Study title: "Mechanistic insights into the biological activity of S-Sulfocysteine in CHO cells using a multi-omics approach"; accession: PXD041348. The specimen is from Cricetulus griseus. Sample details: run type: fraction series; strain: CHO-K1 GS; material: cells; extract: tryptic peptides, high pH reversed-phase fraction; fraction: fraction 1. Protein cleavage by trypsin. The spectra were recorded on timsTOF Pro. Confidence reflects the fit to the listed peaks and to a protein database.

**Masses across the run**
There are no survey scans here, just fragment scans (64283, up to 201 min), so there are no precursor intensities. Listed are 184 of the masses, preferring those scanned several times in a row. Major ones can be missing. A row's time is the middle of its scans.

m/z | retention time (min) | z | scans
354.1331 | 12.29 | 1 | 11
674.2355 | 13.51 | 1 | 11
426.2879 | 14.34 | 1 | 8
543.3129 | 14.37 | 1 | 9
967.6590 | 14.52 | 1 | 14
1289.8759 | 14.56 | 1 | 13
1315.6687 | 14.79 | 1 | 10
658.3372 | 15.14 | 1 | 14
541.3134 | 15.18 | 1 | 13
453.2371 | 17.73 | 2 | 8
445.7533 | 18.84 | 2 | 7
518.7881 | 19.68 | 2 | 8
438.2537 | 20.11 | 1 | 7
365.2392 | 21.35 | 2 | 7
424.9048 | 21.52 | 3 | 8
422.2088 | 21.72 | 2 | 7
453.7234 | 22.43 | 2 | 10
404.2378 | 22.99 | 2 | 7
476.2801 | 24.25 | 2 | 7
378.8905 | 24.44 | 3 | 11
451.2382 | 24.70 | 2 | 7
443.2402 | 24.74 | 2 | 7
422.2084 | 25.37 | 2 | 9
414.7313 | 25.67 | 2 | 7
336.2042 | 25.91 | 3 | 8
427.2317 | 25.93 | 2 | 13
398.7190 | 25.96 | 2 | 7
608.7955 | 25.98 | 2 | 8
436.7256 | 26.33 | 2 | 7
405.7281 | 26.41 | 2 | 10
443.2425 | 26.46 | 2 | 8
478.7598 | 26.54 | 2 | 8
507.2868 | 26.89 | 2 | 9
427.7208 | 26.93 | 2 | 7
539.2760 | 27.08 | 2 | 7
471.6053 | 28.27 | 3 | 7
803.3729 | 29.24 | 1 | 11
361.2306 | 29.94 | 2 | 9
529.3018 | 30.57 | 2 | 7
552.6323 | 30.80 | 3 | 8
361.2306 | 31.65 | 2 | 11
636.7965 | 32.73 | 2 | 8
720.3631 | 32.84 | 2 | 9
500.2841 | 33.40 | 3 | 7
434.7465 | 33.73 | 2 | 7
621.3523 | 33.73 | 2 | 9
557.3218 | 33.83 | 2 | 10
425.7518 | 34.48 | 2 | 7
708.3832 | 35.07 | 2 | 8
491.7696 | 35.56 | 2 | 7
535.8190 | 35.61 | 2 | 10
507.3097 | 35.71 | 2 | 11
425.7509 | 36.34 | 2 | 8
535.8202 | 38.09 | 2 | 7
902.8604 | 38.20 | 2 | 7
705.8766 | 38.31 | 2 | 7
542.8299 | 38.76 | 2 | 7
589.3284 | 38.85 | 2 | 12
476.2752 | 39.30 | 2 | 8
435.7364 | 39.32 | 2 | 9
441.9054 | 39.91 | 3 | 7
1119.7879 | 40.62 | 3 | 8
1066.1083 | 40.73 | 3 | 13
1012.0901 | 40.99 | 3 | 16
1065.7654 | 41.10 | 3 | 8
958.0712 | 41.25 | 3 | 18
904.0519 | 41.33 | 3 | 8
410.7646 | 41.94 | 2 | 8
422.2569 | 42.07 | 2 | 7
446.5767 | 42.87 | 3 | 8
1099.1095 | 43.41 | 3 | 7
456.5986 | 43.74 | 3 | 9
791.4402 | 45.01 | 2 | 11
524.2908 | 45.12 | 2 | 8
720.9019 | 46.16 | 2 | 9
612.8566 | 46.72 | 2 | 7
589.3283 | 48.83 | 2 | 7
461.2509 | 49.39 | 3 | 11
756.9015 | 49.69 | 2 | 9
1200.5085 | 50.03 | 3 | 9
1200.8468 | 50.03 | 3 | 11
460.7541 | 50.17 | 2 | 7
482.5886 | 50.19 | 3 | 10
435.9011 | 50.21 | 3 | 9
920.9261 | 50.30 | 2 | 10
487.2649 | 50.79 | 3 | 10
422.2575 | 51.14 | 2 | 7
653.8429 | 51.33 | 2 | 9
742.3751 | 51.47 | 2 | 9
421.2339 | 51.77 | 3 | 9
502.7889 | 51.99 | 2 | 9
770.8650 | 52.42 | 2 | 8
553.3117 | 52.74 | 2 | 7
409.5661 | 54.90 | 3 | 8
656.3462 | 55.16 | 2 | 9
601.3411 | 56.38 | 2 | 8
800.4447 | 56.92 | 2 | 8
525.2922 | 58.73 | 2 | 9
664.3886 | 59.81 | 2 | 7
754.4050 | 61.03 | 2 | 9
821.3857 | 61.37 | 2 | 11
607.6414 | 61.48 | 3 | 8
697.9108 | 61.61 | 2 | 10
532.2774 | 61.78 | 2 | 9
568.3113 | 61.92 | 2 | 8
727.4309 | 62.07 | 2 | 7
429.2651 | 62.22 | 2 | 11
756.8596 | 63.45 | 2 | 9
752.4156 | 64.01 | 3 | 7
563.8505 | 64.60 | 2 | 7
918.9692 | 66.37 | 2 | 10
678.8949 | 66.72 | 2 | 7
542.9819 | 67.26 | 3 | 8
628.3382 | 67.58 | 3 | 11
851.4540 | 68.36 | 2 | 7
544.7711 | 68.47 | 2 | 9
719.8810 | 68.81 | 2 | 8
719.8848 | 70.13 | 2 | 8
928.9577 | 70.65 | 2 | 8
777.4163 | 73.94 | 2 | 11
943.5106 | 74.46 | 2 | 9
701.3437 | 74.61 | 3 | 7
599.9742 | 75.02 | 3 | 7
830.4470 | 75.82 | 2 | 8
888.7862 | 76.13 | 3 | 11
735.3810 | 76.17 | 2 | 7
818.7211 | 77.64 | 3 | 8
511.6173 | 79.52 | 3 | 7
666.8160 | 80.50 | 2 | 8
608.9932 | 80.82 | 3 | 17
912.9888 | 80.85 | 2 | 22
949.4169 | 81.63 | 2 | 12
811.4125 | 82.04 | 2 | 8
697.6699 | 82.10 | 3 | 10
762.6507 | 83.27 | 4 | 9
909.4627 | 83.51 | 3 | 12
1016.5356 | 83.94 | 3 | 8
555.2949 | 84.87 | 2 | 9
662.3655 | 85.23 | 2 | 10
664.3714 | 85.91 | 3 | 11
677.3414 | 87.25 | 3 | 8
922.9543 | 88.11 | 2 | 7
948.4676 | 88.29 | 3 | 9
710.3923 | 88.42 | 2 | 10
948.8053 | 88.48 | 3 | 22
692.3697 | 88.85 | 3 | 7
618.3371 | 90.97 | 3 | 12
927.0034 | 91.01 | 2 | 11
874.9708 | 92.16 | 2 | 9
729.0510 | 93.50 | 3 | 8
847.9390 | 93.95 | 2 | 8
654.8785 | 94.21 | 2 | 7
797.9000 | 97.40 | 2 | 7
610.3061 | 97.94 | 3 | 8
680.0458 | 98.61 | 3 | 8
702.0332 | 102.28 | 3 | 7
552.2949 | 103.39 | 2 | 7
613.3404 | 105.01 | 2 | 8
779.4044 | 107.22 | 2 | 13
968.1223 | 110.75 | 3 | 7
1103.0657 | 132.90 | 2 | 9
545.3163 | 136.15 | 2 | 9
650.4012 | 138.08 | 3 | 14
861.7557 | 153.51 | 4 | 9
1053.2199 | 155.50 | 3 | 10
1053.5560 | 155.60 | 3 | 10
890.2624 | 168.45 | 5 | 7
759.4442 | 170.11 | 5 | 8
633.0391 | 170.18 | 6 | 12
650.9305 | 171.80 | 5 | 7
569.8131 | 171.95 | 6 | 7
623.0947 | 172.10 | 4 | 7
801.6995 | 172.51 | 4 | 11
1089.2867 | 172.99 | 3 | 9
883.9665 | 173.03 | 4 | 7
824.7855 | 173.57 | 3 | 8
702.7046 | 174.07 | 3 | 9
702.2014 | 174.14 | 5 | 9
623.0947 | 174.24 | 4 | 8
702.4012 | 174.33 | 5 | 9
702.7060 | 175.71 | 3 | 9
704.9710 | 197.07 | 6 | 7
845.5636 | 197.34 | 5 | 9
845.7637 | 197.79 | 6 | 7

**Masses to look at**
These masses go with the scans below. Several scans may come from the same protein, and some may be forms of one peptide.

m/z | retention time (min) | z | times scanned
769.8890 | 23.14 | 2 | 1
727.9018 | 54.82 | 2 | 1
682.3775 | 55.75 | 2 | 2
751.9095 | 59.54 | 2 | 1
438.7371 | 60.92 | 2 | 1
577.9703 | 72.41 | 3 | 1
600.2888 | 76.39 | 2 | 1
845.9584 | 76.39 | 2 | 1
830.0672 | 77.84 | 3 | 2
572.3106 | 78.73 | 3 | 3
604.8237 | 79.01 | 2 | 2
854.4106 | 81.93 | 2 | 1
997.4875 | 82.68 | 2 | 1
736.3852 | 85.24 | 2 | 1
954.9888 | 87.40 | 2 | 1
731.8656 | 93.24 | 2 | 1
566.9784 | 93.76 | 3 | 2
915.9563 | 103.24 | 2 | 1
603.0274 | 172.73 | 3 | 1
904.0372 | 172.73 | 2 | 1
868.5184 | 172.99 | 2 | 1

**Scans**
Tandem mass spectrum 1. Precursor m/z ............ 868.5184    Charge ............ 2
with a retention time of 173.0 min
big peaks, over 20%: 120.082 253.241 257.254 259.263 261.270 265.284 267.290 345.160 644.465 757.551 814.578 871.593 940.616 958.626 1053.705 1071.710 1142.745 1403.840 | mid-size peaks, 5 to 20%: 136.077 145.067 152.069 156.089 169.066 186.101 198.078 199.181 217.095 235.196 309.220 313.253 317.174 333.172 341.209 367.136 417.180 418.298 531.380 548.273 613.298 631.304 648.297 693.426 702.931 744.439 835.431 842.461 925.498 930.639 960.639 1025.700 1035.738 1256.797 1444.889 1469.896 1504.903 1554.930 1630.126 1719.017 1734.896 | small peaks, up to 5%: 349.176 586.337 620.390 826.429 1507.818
Ions assigned: 333.17: y3, 418.30: b1, 531.38: b2, 644.47: b3, 757.55: b4, 814.58: b5, 871.59: b6, 958.63: b7, 1071.71: b8, 1142.75: b9, 1256.80: b10, 1504.90: b12, 648.30: y6-NH3, 940.62: b7-H2O, 1053.71: b8-H2O, 120.08: imm. F
Putative IDs:
- (tmtpro)-ILIIGGSIANFTNV	99%

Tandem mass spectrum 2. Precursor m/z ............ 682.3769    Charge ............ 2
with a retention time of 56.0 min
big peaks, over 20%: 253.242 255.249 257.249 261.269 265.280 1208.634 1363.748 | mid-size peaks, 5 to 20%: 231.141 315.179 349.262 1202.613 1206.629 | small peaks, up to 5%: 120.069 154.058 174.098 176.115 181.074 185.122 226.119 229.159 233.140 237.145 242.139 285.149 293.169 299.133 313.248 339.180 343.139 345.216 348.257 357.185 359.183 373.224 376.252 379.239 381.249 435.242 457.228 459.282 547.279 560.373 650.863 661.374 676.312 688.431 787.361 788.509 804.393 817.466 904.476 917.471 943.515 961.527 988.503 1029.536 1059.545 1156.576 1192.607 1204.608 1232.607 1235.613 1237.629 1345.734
Ions assigned: 547.28: y5, 804.39: y7, 917.47: y8, 988.50: y9, 376.25: b1, 560.37: b3, 688.43: b4, 817.47: b5, 961.53: b7, 787.36: y7-NH3, 943.52: b7-H2O, 348.26: a1, 1363.75: prec
Putative IDs:
- (tmtpro)-AAIQESGVER	85%
- anything else	15%

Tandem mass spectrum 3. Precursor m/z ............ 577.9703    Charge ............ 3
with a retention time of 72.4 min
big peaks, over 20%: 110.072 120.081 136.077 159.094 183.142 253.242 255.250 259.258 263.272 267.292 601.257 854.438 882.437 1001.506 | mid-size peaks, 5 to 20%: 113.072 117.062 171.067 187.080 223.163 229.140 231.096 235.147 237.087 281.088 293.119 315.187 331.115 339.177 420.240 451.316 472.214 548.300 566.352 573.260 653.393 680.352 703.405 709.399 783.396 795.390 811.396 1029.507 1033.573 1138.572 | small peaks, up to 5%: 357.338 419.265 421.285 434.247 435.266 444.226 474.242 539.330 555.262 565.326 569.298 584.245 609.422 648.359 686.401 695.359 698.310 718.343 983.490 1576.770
Ions assigned: 451.32: y1, 566.35: y2, 703.41: y3, 472.21: b4, 601.26: b5, 698.31: b6, 811.40: b7, 882.44: b8, 1029.51: b9, 573.26: a5, 783.40: a7, 854.44: a8, 1001.51: a9, 110.07: imm. H, 120.08: imm. F
Putative IDs:
- (ac)-SADREPLAFHDK(tmtpro)	99%

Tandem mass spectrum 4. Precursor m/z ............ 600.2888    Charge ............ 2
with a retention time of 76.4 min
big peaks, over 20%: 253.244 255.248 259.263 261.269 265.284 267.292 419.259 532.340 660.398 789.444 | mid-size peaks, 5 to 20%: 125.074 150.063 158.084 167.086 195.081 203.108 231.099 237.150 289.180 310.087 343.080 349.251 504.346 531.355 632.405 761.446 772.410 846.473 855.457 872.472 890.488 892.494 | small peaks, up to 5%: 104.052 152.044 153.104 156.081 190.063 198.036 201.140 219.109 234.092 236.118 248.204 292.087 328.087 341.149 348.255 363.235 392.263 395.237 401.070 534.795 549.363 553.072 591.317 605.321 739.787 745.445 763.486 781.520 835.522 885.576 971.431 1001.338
Ions assigned: 310.09: y2, 419.26: b1, 532.34: b2, 660.40: b3, 789.44: b4, 890.49: b5, 772.41: b4-NH3, 872.47: b5-H2O, 504.35: a2, 632.41: a3, 761.45: a4, 104.05: imm. M
Putative IDs:
- (tmtpro)-NIQETC(cam)M	90%

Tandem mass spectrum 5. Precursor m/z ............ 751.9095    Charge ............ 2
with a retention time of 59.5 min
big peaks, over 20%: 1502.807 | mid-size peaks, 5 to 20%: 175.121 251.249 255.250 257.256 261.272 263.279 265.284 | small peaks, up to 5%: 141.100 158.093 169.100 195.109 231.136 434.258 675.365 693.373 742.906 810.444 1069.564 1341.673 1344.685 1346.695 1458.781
Ions assigned: 175.12: y1, 810.44: y7, 1069.56: y10, 434.26: b1, 693.37: b4, 158.09: y1-NH3, 675.37: b4-H2O, 742.91: prec-H2O^2, 1502.81: prec
Putative IDs:
- (tmtpro)-ETGTPPAEQLR	90%

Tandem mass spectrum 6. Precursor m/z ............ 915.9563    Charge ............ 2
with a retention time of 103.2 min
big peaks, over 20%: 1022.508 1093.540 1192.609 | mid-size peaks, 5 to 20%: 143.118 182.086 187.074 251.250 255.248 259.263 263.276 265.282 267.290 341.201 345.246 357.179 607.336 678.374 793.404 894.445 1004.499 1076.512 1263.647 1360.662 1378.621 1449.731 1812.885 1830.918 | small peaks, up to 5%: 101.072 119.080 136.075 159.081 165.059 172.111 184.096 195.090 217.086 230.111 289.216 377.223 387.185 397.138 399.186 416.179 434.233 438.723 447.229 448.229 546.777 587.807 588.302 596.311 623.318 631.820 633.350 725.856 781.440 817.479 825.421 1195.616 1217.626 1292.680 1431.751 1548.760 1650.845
Ions assigned: 607.34: b4, 678.37: b5, 793.40: b6, 894.45: b7, 1022.51: b8, 1093.54: b9, 1192.61: b10, 1263.65: b11, 1548.76: b14, 1004.50: b8-H2O, 1076.51: b9-NH3, 1360.66: b12-H2O, 230.11: int TQ, 357.18: int AVAD, 387.19: int DAVT, 416.18: int ADTQ, 101.07: imm. Q, 136.08: imm. Y
Putative IDs:
- (tmtpro)-SGSAADTQAVADAVTY	99%

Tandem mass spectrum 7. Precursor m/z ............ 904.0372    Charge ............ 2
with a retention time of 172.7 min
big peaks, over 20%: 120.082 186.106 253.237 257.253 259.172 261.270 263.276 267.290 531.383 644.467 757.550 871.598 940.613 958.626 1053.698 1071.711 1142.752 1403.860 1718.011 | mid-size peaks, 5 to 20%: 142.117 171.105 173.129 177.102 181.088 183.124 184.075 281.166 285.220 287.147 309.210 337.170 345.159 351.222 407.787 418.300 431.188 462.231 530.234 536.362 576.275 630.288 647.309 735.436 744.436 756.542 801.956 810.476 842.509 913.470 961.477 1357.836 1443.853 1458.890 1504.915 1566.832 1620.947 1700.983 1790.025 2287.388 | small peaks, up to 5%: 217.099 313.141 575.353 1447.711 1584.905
Relative to scan 1, the neutral mass is about 71.04 Da heavier. The peaks in common include that scan's b2, b3, b4, b6, b7, b8, b9 and b12.
Ions assigned: 418.30: b1, 531.38: b2, 644.47: b3, 757.55: b4, 871.60: b6, 958.63: b7, 1071.71: b8, 1142.75: b9, 1403.86: b11, 1504.92: b12, 1718.01: b14, 647.31: y6-H2O, 940.61: b7-H2O, 1053.70: b8-H2O, 1700.98: b14-NH3, 120.08: imm. F
Putative IDs:
- (tmtpro)-ILIIGGSIANFTNVA	99%

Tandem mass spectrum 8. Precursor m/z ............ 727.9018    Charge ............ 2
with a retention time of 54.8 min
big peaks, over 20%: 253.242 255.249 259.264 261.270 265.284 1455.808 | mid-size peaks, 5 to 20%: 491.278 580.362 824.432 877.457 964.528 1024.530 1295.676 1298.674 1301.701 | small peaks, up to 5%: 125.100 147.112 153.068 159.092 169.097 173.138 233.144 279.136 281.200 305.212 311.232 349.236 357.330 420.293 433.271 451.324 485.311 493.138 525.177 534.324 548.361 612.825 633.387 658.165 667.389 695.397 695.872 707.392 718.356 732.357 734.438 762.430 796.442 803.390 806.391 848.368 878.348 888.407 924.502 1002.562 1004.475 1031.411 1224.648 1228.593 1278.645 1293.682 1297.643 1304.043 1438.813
Ions assigned: 451.32: y1, 580.36: y2, 667.39: y3, 796.44: y4, 964.53: y6, 491.28: b2, 1004.48: b7, 305.21: tag ion
Putative IDs:
- (tmtpro)-ADPAESEK(tmtpro)	90%

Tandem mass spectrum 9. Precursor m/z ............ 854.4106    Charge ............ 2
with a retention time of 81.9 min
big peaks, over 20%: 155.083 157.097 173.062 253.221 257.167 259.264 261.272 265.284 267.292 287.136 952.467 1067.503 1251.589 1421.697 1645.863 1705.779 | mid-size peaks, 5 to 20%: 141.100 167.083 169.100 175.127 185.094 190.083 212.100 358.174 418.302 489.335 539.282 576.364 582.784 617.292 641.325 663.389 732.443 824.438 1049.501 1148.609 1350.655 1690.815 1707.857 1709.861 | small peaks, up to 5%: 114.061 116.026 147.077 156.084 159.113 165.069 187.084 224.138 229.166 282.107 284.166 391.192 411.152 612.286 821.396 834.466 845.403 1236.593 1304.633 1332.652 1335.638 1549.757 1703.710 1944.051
Ions assigned: 190.08: y2, 287.14: y3, 358.17: y4, 641.33: y7, 418.30: b1, 489.34: b2, 576.36: b3, 952.47: b6, 1067.50: b7, 1251.59: b9, 1350.66: b10, 1421.70: b11, 1049.50: b7-H2O, 1332.65: b10-H2O, 845.40: prec-H2O^2
Putative IDs:
- (tmtpro)-IASSC(cam)EDPSVAPGN	99%

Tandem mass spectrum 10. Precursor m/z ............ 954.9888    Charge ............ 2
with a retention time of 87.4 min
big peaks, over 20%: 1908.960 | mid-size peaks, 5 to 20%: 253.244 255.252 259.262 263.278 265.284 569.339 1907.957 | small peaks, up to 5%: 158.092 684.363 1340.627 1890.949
Ions assigned: 569.34: y5, 684.36: y6, 1340.63: b10, 158.09: y1-NH3, 1908.96: prec
Putative IDs:
- (tmtpro)-GEATNGYLDDPTVPR	60%
- anything else	40%

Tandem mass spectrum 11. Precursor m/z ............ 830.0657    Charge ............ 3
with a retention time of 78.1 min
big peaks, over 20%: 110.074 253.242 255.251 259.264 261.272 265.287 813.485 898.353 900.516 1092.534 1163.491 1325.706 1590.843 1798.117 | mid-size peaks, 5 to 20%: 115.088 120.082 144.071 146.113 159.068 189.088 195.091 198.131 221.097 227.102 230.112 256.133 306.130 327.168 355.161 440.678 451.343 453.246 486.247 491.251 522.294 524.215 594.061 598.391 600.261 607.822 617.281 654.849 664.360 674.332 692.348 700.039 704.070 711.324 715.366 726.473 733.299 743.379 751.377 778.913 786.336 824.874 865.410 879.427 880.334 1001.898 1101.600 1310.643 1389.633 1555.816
Ions assigned: 598.39: y2, 813.49: y4, 900.52: y5, 1325.71: y9, 1590.84: y12, 898.35: b8, 1163.49: b11, 654.85: y9-NH3^2, 880.33: b8-H2O, 440.68: b8-H2O^2, 786.34: b15-NH3^2, 355.16: int PQE, 600.26: int PQEASS, 110.07: imm. H, 120.08: imm. F
Putative IDs:
- (ac)-ADTHSQSEPPAPQEASSQFK(tmtpro)	90%

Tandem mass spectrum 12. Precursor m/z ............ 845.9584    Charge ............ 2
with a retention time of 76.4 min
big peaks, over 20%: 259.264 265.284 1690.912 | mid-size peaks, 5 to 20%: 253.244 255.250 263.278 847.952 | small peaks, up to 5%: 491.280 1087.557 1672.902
Ions assigned: 1087.56: y7, 491.28: b2, 1690.91: prec
Putative IDs:
- (tmtpro)-GEIGGTEEYK(tmtpro)	60%
- anything else	40%

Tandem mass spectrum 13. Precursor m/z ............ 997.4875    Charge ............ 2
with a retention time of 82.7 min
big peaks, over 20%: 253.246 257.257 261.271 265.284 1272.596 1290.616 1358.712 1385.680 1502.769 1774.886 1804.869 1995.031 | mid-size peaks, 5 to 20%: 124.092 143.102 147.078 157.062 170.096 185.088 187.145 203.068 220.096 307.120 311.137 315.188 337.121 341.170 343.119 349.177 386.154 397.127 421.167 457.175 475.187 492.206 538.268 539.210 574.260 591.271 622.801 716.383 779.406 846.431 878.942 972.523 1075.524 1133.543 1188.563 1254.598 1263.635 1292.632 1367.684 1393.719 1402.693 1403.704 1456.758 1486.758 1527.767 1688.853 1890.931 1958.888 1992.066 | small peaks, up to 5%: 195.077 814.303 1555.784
Ions assigned: 220.10: y2, 307.12: y3, 421.17: y4, 492.21: y5, 591.27: y6, 716.38: b4, 1075.52: b7, 1290.62: b9, 1403.70: b10, 1502.77: b11, 1774.89: b14, 203.07: y2-NH3, 475.19: y5-NH3, 1272.60: b9-H2O, 1385.68: b10-H2O, 1555.78: b12-H2O
Putative IDs:
- (tmtpro)-APDQEETNTLVANSSN	99%

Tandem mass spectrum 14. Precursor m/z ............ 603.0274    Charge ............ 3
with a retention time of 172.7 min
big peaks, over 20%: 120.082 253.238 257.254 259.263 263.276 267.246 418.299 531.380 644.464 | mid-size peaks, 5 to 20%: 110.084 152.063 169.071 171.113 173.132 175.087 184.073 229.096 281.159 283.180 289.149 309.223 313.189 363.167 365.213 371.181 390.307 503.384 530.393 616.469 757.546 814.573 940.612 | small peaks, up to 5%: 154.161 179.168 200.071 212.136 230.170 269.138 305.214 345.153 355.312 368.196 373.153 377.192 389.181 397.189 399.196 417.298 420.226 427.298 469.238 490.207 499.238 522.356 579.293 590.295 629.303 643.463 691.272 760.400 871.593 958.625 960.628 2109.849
The same neutral mass as scan 7, at another charge and at about the same time. Recurring here: that scan's b1, b2, b3, b4, b6 and b7.
Ions assigned: 418.30: b1, 531.38: b2, 644.46: b3, 757.55: b4, 814.57: b5, 871.59: b6, 958.63: b7, 171.11: y2-H2O, 940.61: b7-H2O, 390.31: a1, 503.38: a2, 616.47: a3, 345.15: int NFT-H2O, 363.17: int NFT, 120.08: imm. F, 305.21: tag ion
Putative IDs:
- (tmtpro)-ILIIGGSIANFTNVA	99%

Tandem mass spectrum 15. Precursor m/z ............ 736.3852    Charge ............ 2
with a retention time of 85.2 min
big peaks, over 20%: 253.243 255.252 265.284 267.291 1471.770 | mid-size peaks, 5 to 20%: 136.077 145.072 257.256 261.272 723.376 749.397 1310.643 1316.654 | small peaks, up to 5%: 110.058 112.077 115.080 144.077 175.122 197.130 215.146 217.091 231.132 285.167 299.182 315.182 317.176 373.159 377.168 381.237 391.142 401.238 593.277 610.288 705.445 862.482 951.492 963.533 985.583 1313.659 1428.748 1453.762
Ions assigned: 175.12: y1, 610.29: y5, 723.38: y6, 951.49: y8, 749.40: b4, 862.48: b5, 963.53: b6, 593.28: y5-NH3, 1471.77: prec, 136.08: imm. Y
Putative IDs:
- (tmtpro)-SELDLTYGNR	80%
- anything else	20%

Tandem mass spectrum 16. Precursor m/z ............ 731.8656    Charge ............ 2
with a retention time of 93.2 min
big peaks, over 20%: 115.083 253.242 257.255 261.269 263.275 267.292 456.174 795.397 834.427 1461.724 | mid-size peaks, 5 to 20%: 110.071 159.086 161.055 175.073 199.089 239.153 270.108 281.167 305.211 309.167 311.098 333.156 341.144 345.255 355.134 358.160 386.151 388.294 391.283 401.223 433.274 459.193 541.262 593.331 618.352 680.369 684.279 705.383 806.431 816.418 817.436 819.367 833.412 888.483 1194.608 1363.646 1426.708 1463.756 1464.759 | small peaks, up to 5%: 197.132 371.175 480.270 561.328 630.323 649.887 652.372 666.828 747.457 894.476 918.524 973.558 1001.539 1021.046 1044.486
Ions assigned: none
Putative IDs: unidentified

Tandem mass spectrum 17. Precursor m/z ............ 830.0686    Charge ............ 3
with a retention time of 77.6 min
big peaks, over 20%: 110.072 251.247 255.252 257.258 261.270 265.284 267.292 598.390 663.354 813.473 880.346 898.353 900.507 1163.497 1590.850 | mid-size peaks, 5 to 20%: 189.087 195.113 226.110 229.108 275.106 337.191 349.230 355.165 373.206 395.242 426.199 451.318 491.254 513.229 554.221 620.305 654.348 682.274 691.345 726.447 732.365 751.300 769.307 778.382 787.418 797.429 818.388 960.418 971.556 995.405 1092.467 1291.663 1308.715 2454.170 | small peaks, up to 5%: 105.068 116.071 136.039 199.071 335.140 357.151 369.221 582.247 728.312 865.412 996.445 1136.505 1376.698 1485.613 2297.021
Same precursor as scan 11 and at about the same time. Shared peaks include scan 11's b8, b11, y2, y4, y5 and y12.
Ions assigned: 451.32: y1, 598.39: y2, 726.45: y3, 813.47: y4, 900.51: y5, 971.56: y6, 663.35: y9^2, 1590.85: y12, 554.22: b5, 682.27: b6, 769.31: b7, 898.35: b8, 995.41: b9, 1092.47: b10, 1163.50: b11, 582.25: b11^2, 654.35: y9-H2O^2, 787.42: y12-NH3^2, 751.30: b7-H2O, 880.35: b8-H2O, 195.11: int PP, 426.20: int APQE, 513.23: int PQEAS, 620.31: int PPAPQE, 110.07: imm. H
Putative IDs:
- (ac)-ADTHSQSEPPAPQEASSQFK(tmtpro)	99%

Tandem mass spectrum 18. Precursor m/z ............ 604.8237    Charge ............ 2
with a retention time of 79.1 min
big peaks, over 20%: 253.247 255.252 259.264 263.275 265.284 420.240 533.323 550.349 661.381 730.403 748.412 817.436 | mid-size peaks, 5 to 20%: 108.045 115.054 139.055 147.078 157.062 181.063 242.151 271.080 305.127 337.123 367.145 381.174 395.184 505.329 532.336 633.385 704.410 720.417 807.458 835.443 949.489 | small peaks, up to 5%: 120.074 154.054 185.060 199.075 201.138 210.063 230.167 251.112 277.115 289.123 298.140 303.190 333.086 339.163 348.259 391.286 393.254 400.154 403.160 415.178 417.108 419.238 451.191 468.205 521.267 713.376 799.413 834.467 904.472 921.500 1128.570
Ions assigned: 420.24: b1, 533.32: b2, 661.38: b3, 748.41: b4, 835.44: b5, 949.49: b6, 242.15: y2-H2O, 730.40: b4-H2O, 817.44: b5-H2O, 505.33: a2, 633.39: a3, 720.42: a4
Putative IDs:
- (tmtpro)-DLQSSNQL	98%

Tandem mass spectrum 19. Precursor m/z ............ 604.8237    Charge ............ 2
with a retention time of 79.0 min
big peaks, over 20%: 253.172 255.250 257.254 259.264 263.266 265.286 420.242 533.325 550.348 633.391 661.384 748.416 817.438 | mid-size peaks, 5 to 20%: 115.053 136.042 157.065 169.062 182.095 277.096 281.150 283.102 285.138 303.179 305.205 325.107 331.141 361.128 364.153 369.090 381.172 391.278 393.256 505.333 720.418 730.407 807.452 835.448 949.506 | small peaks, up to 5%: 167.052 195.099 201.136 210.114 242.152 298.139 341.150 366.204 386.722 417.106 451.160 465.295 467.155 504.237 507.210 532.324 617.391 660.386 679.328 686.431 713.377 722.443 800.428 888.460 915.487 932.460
The same precursor as scan 18 and at about the same time. Recurring here: that scan's b1, b2, b3, b4 and b5.
Ions assigned: 420.24: b1, 533.33: b2, 661.38: b3, 748.42: b4, 835.45: b5, 242.15: y2-H2O, 730.41: b4-H2O, 817.44: b5-H2O, 932.46: b6-NH3, 505.33: a2, 633.39: a3, 720.42: a4, 807.45: a5
Putative IDs:
- (tmtpro)-DLQSSNQL	98%

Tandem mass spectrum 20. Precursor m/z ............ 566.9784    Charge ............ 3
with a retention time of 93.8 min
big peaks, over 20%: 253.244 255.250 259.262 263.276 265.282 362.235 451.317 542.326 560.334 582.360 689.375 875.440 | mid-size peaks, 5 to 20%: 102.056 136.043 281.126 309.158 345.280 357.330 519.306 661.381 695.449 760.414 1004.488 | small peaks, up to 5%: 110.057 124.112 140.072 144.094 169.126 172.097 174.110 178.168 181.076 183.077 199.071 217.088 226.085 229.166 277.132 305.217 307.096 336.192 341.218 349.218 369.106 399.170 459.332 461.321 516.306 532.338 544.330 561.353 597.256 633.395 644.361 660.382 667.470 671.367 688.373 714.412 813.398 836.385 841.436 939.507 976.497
Ions assigned: 451.32: y1, 582.36: y2, 695.45: y3, 939.51: y5, 362.24: b1, 560.33: b3, 689.38: b4, 760.41: b5, 875.44: b6, 1004.49: b7, 542.33: b3-H2O, 671.37: b4-H2O, 532.34: a3, 661.38: a4, 102.06: imm. E
Putative IDs:
- (tmtpro)-GPTEADELMK(tmtpro)	99%

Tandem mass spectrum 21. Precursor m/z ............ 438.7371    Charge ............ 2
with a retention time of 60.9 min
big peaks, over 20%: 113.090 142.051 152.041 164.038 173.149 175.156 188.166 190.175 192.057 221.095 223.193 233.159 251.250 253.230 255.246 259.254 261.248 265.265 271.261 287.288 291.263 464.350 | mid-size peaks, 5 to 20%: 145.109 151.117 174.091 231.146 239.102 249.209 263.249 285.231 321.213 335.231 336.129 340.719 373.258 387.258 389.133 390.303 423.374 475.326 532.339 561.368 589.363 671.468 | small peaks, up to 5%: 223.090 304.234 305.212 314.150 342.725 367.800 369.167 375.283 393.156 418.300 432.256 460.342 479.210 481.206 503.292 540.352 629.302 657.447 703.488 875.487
Ions assigned: none
Putative IDs: none found

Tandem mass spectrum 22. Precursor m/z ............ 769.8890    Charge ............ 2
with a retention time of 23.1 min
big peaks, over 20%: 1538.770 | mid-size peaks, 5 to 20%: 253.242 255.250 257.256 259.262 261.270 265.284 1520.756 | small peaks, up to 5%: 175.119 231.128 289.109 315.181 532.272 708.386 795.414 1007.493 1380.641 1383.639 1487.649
Ions assigned: 175.12: y1, 708.39: b4, 795.41: b5, 1007.49: b7, 315.18: y3-H2O, 1538.77: prec
Putative IDs:
- (tmtpro)-STSQSPDAQASR	90%

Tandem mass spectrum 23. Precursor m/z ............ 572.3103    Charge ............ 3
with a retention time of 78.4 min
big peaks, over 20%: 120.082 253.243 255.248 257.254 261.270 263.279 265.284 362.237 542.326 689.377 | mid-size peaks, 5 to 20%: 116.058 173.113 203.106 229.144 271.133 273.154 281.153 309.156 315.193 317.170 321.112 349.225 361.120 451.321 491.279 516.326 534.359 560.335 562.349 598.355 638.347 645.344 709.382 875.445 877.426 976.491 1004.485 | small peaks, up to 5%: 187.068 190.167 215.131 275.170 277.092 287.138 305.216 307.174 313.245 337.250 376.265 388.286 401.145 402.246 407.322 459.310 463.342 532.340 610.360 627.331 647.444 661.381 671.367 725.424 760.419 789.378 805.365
Relative to scan 20, the neutral mass is about 16.00 Da heavier. Shared peaks include that scan's b1, b3, b4, b5, b6, b7 and y1. Shifted by that mass: scan 20's y2 to 598.36.
Ions assigned: 451.32: y1, 598.36: y2, 362.24: b1, 560.34: b3, 689.38: b4, 760.42: b5, 875.45: b6, 1004.49: b7, 534.36: y2-CH4SO, 647.44: y3-CH4SO, 542.33: b3-H2O, 671.37: b4-H2O, 532.34: a3, 661.38: a4, 976.49: a7, 305.22: tag ion
Putative IDs:
- (tmtpro)-GPTEADELM(ox)K(tmtpro)	90%

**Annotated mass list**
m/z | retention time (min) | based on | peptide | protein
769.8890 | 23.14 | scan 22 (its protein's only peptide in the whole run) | (tmtpro)-STSQSPDAQASR | Dgkh (rests on one peptide)
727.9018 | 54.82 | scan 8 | (tmtpro)-ADPAESEK(tmtpro) | Slc30a1
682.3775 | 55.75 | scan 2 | (tmtpro)-AAIQESGVER | Psmb6
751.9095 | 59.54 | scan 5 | (tmtpro)-ETGTPPAEQLR | Slc4a1ap
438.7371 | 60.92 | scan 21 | unknown | -
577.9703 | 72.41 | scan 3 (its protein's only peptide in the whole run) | (ac)-SADREPLAFHDK(tmtpro) | Cebpz (rests on one peptide)
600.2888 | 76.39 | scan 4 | (tmtpro)-NIQETC(cam)M | G6PD
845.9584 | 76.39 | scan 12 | (tmtpro)-GEIGGTEEYK(tmtpro) (uncertain) | Acly, if the peptide is right
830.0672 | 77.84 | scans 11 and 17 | (ac)-ADTHSQSEPPAPQEASSQFK(tmtpro) | Slc4a1ap
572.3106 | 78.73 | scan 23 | (tmtpro)-GPTEADELM(ox)K(tmtpro) | G6PD
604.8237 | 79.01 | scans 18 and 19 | (tmtpro)-DLQSSNQL | G6PD
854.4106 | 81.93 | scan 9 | (tmtpro)-IASSC(cam)EDPSVAPGN | Slc4a1ap
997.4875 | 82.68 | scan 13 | (tmtpro)-APDQEETNTLVANSSN | Slc30a1
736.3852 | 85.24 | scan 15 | (tmtpro)-SELDLTYGNR (uncertain) | G6PD, if the peptide is right
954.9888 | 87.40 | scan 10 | (tmtpro)-GEATNGYLDDPTVPR (uncertain) | G6PD, if the peptide is right
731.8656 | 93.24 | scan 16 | unknown | -
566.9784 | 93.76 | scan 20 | (tmtpro)-GPTEADELMK(tmtpro) | G6PD
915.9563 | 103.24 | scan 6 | (tmtpro)-SGSAADTQAVADAVTY | Psmb6
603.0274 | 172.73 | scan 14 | (tmtpro)-ILIIGGSIANFTNVA | Acly
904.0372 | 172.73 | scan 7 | (tmtpro)-ILIIGGSIANFTNVA | Acly
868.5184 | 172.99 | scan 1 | (tmtpro)-ILIIGGSIANFTNV | Acly

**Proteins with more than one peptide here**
- Scans 1, 7 and 14: 2 peptides of ATP-citrate synthase (Acly, A0A9J7GE25). These scans cover residues 337-351 of its 1101 residues. Scan 12 may belong here too.
- Scans 2 and 6: 2 peptides of Proteasome subunit beta (Psmb6, A0A3L7GMZ6). These scans cover residues 79-94 and 210-219 of its 238 residues.
- Scans 4, 18, 19, 20 and 23: 3 peptides of Glucose-6-phosphate 1-dehydrogenase (G6PD, O55044). These scans cover residues 153-159, 176-183 and 488-497 of its 515 residues. Scans 10 and 15 may belong here too.
- Scans 5, 9, 11 and 17: 3 peptides of Kanadaptin (Slc4a1ap, G3GW95). These scans cover residues 2-21, 73-83 and 671-684 of its 742 residues.
- Scans 8 and 13: 2 peptides of Zinc transporter 1 isoform X2 (Slc30a1, A0A9J7FZL3). These scans cover residues 177-192 and 198-205 of its 502 residues.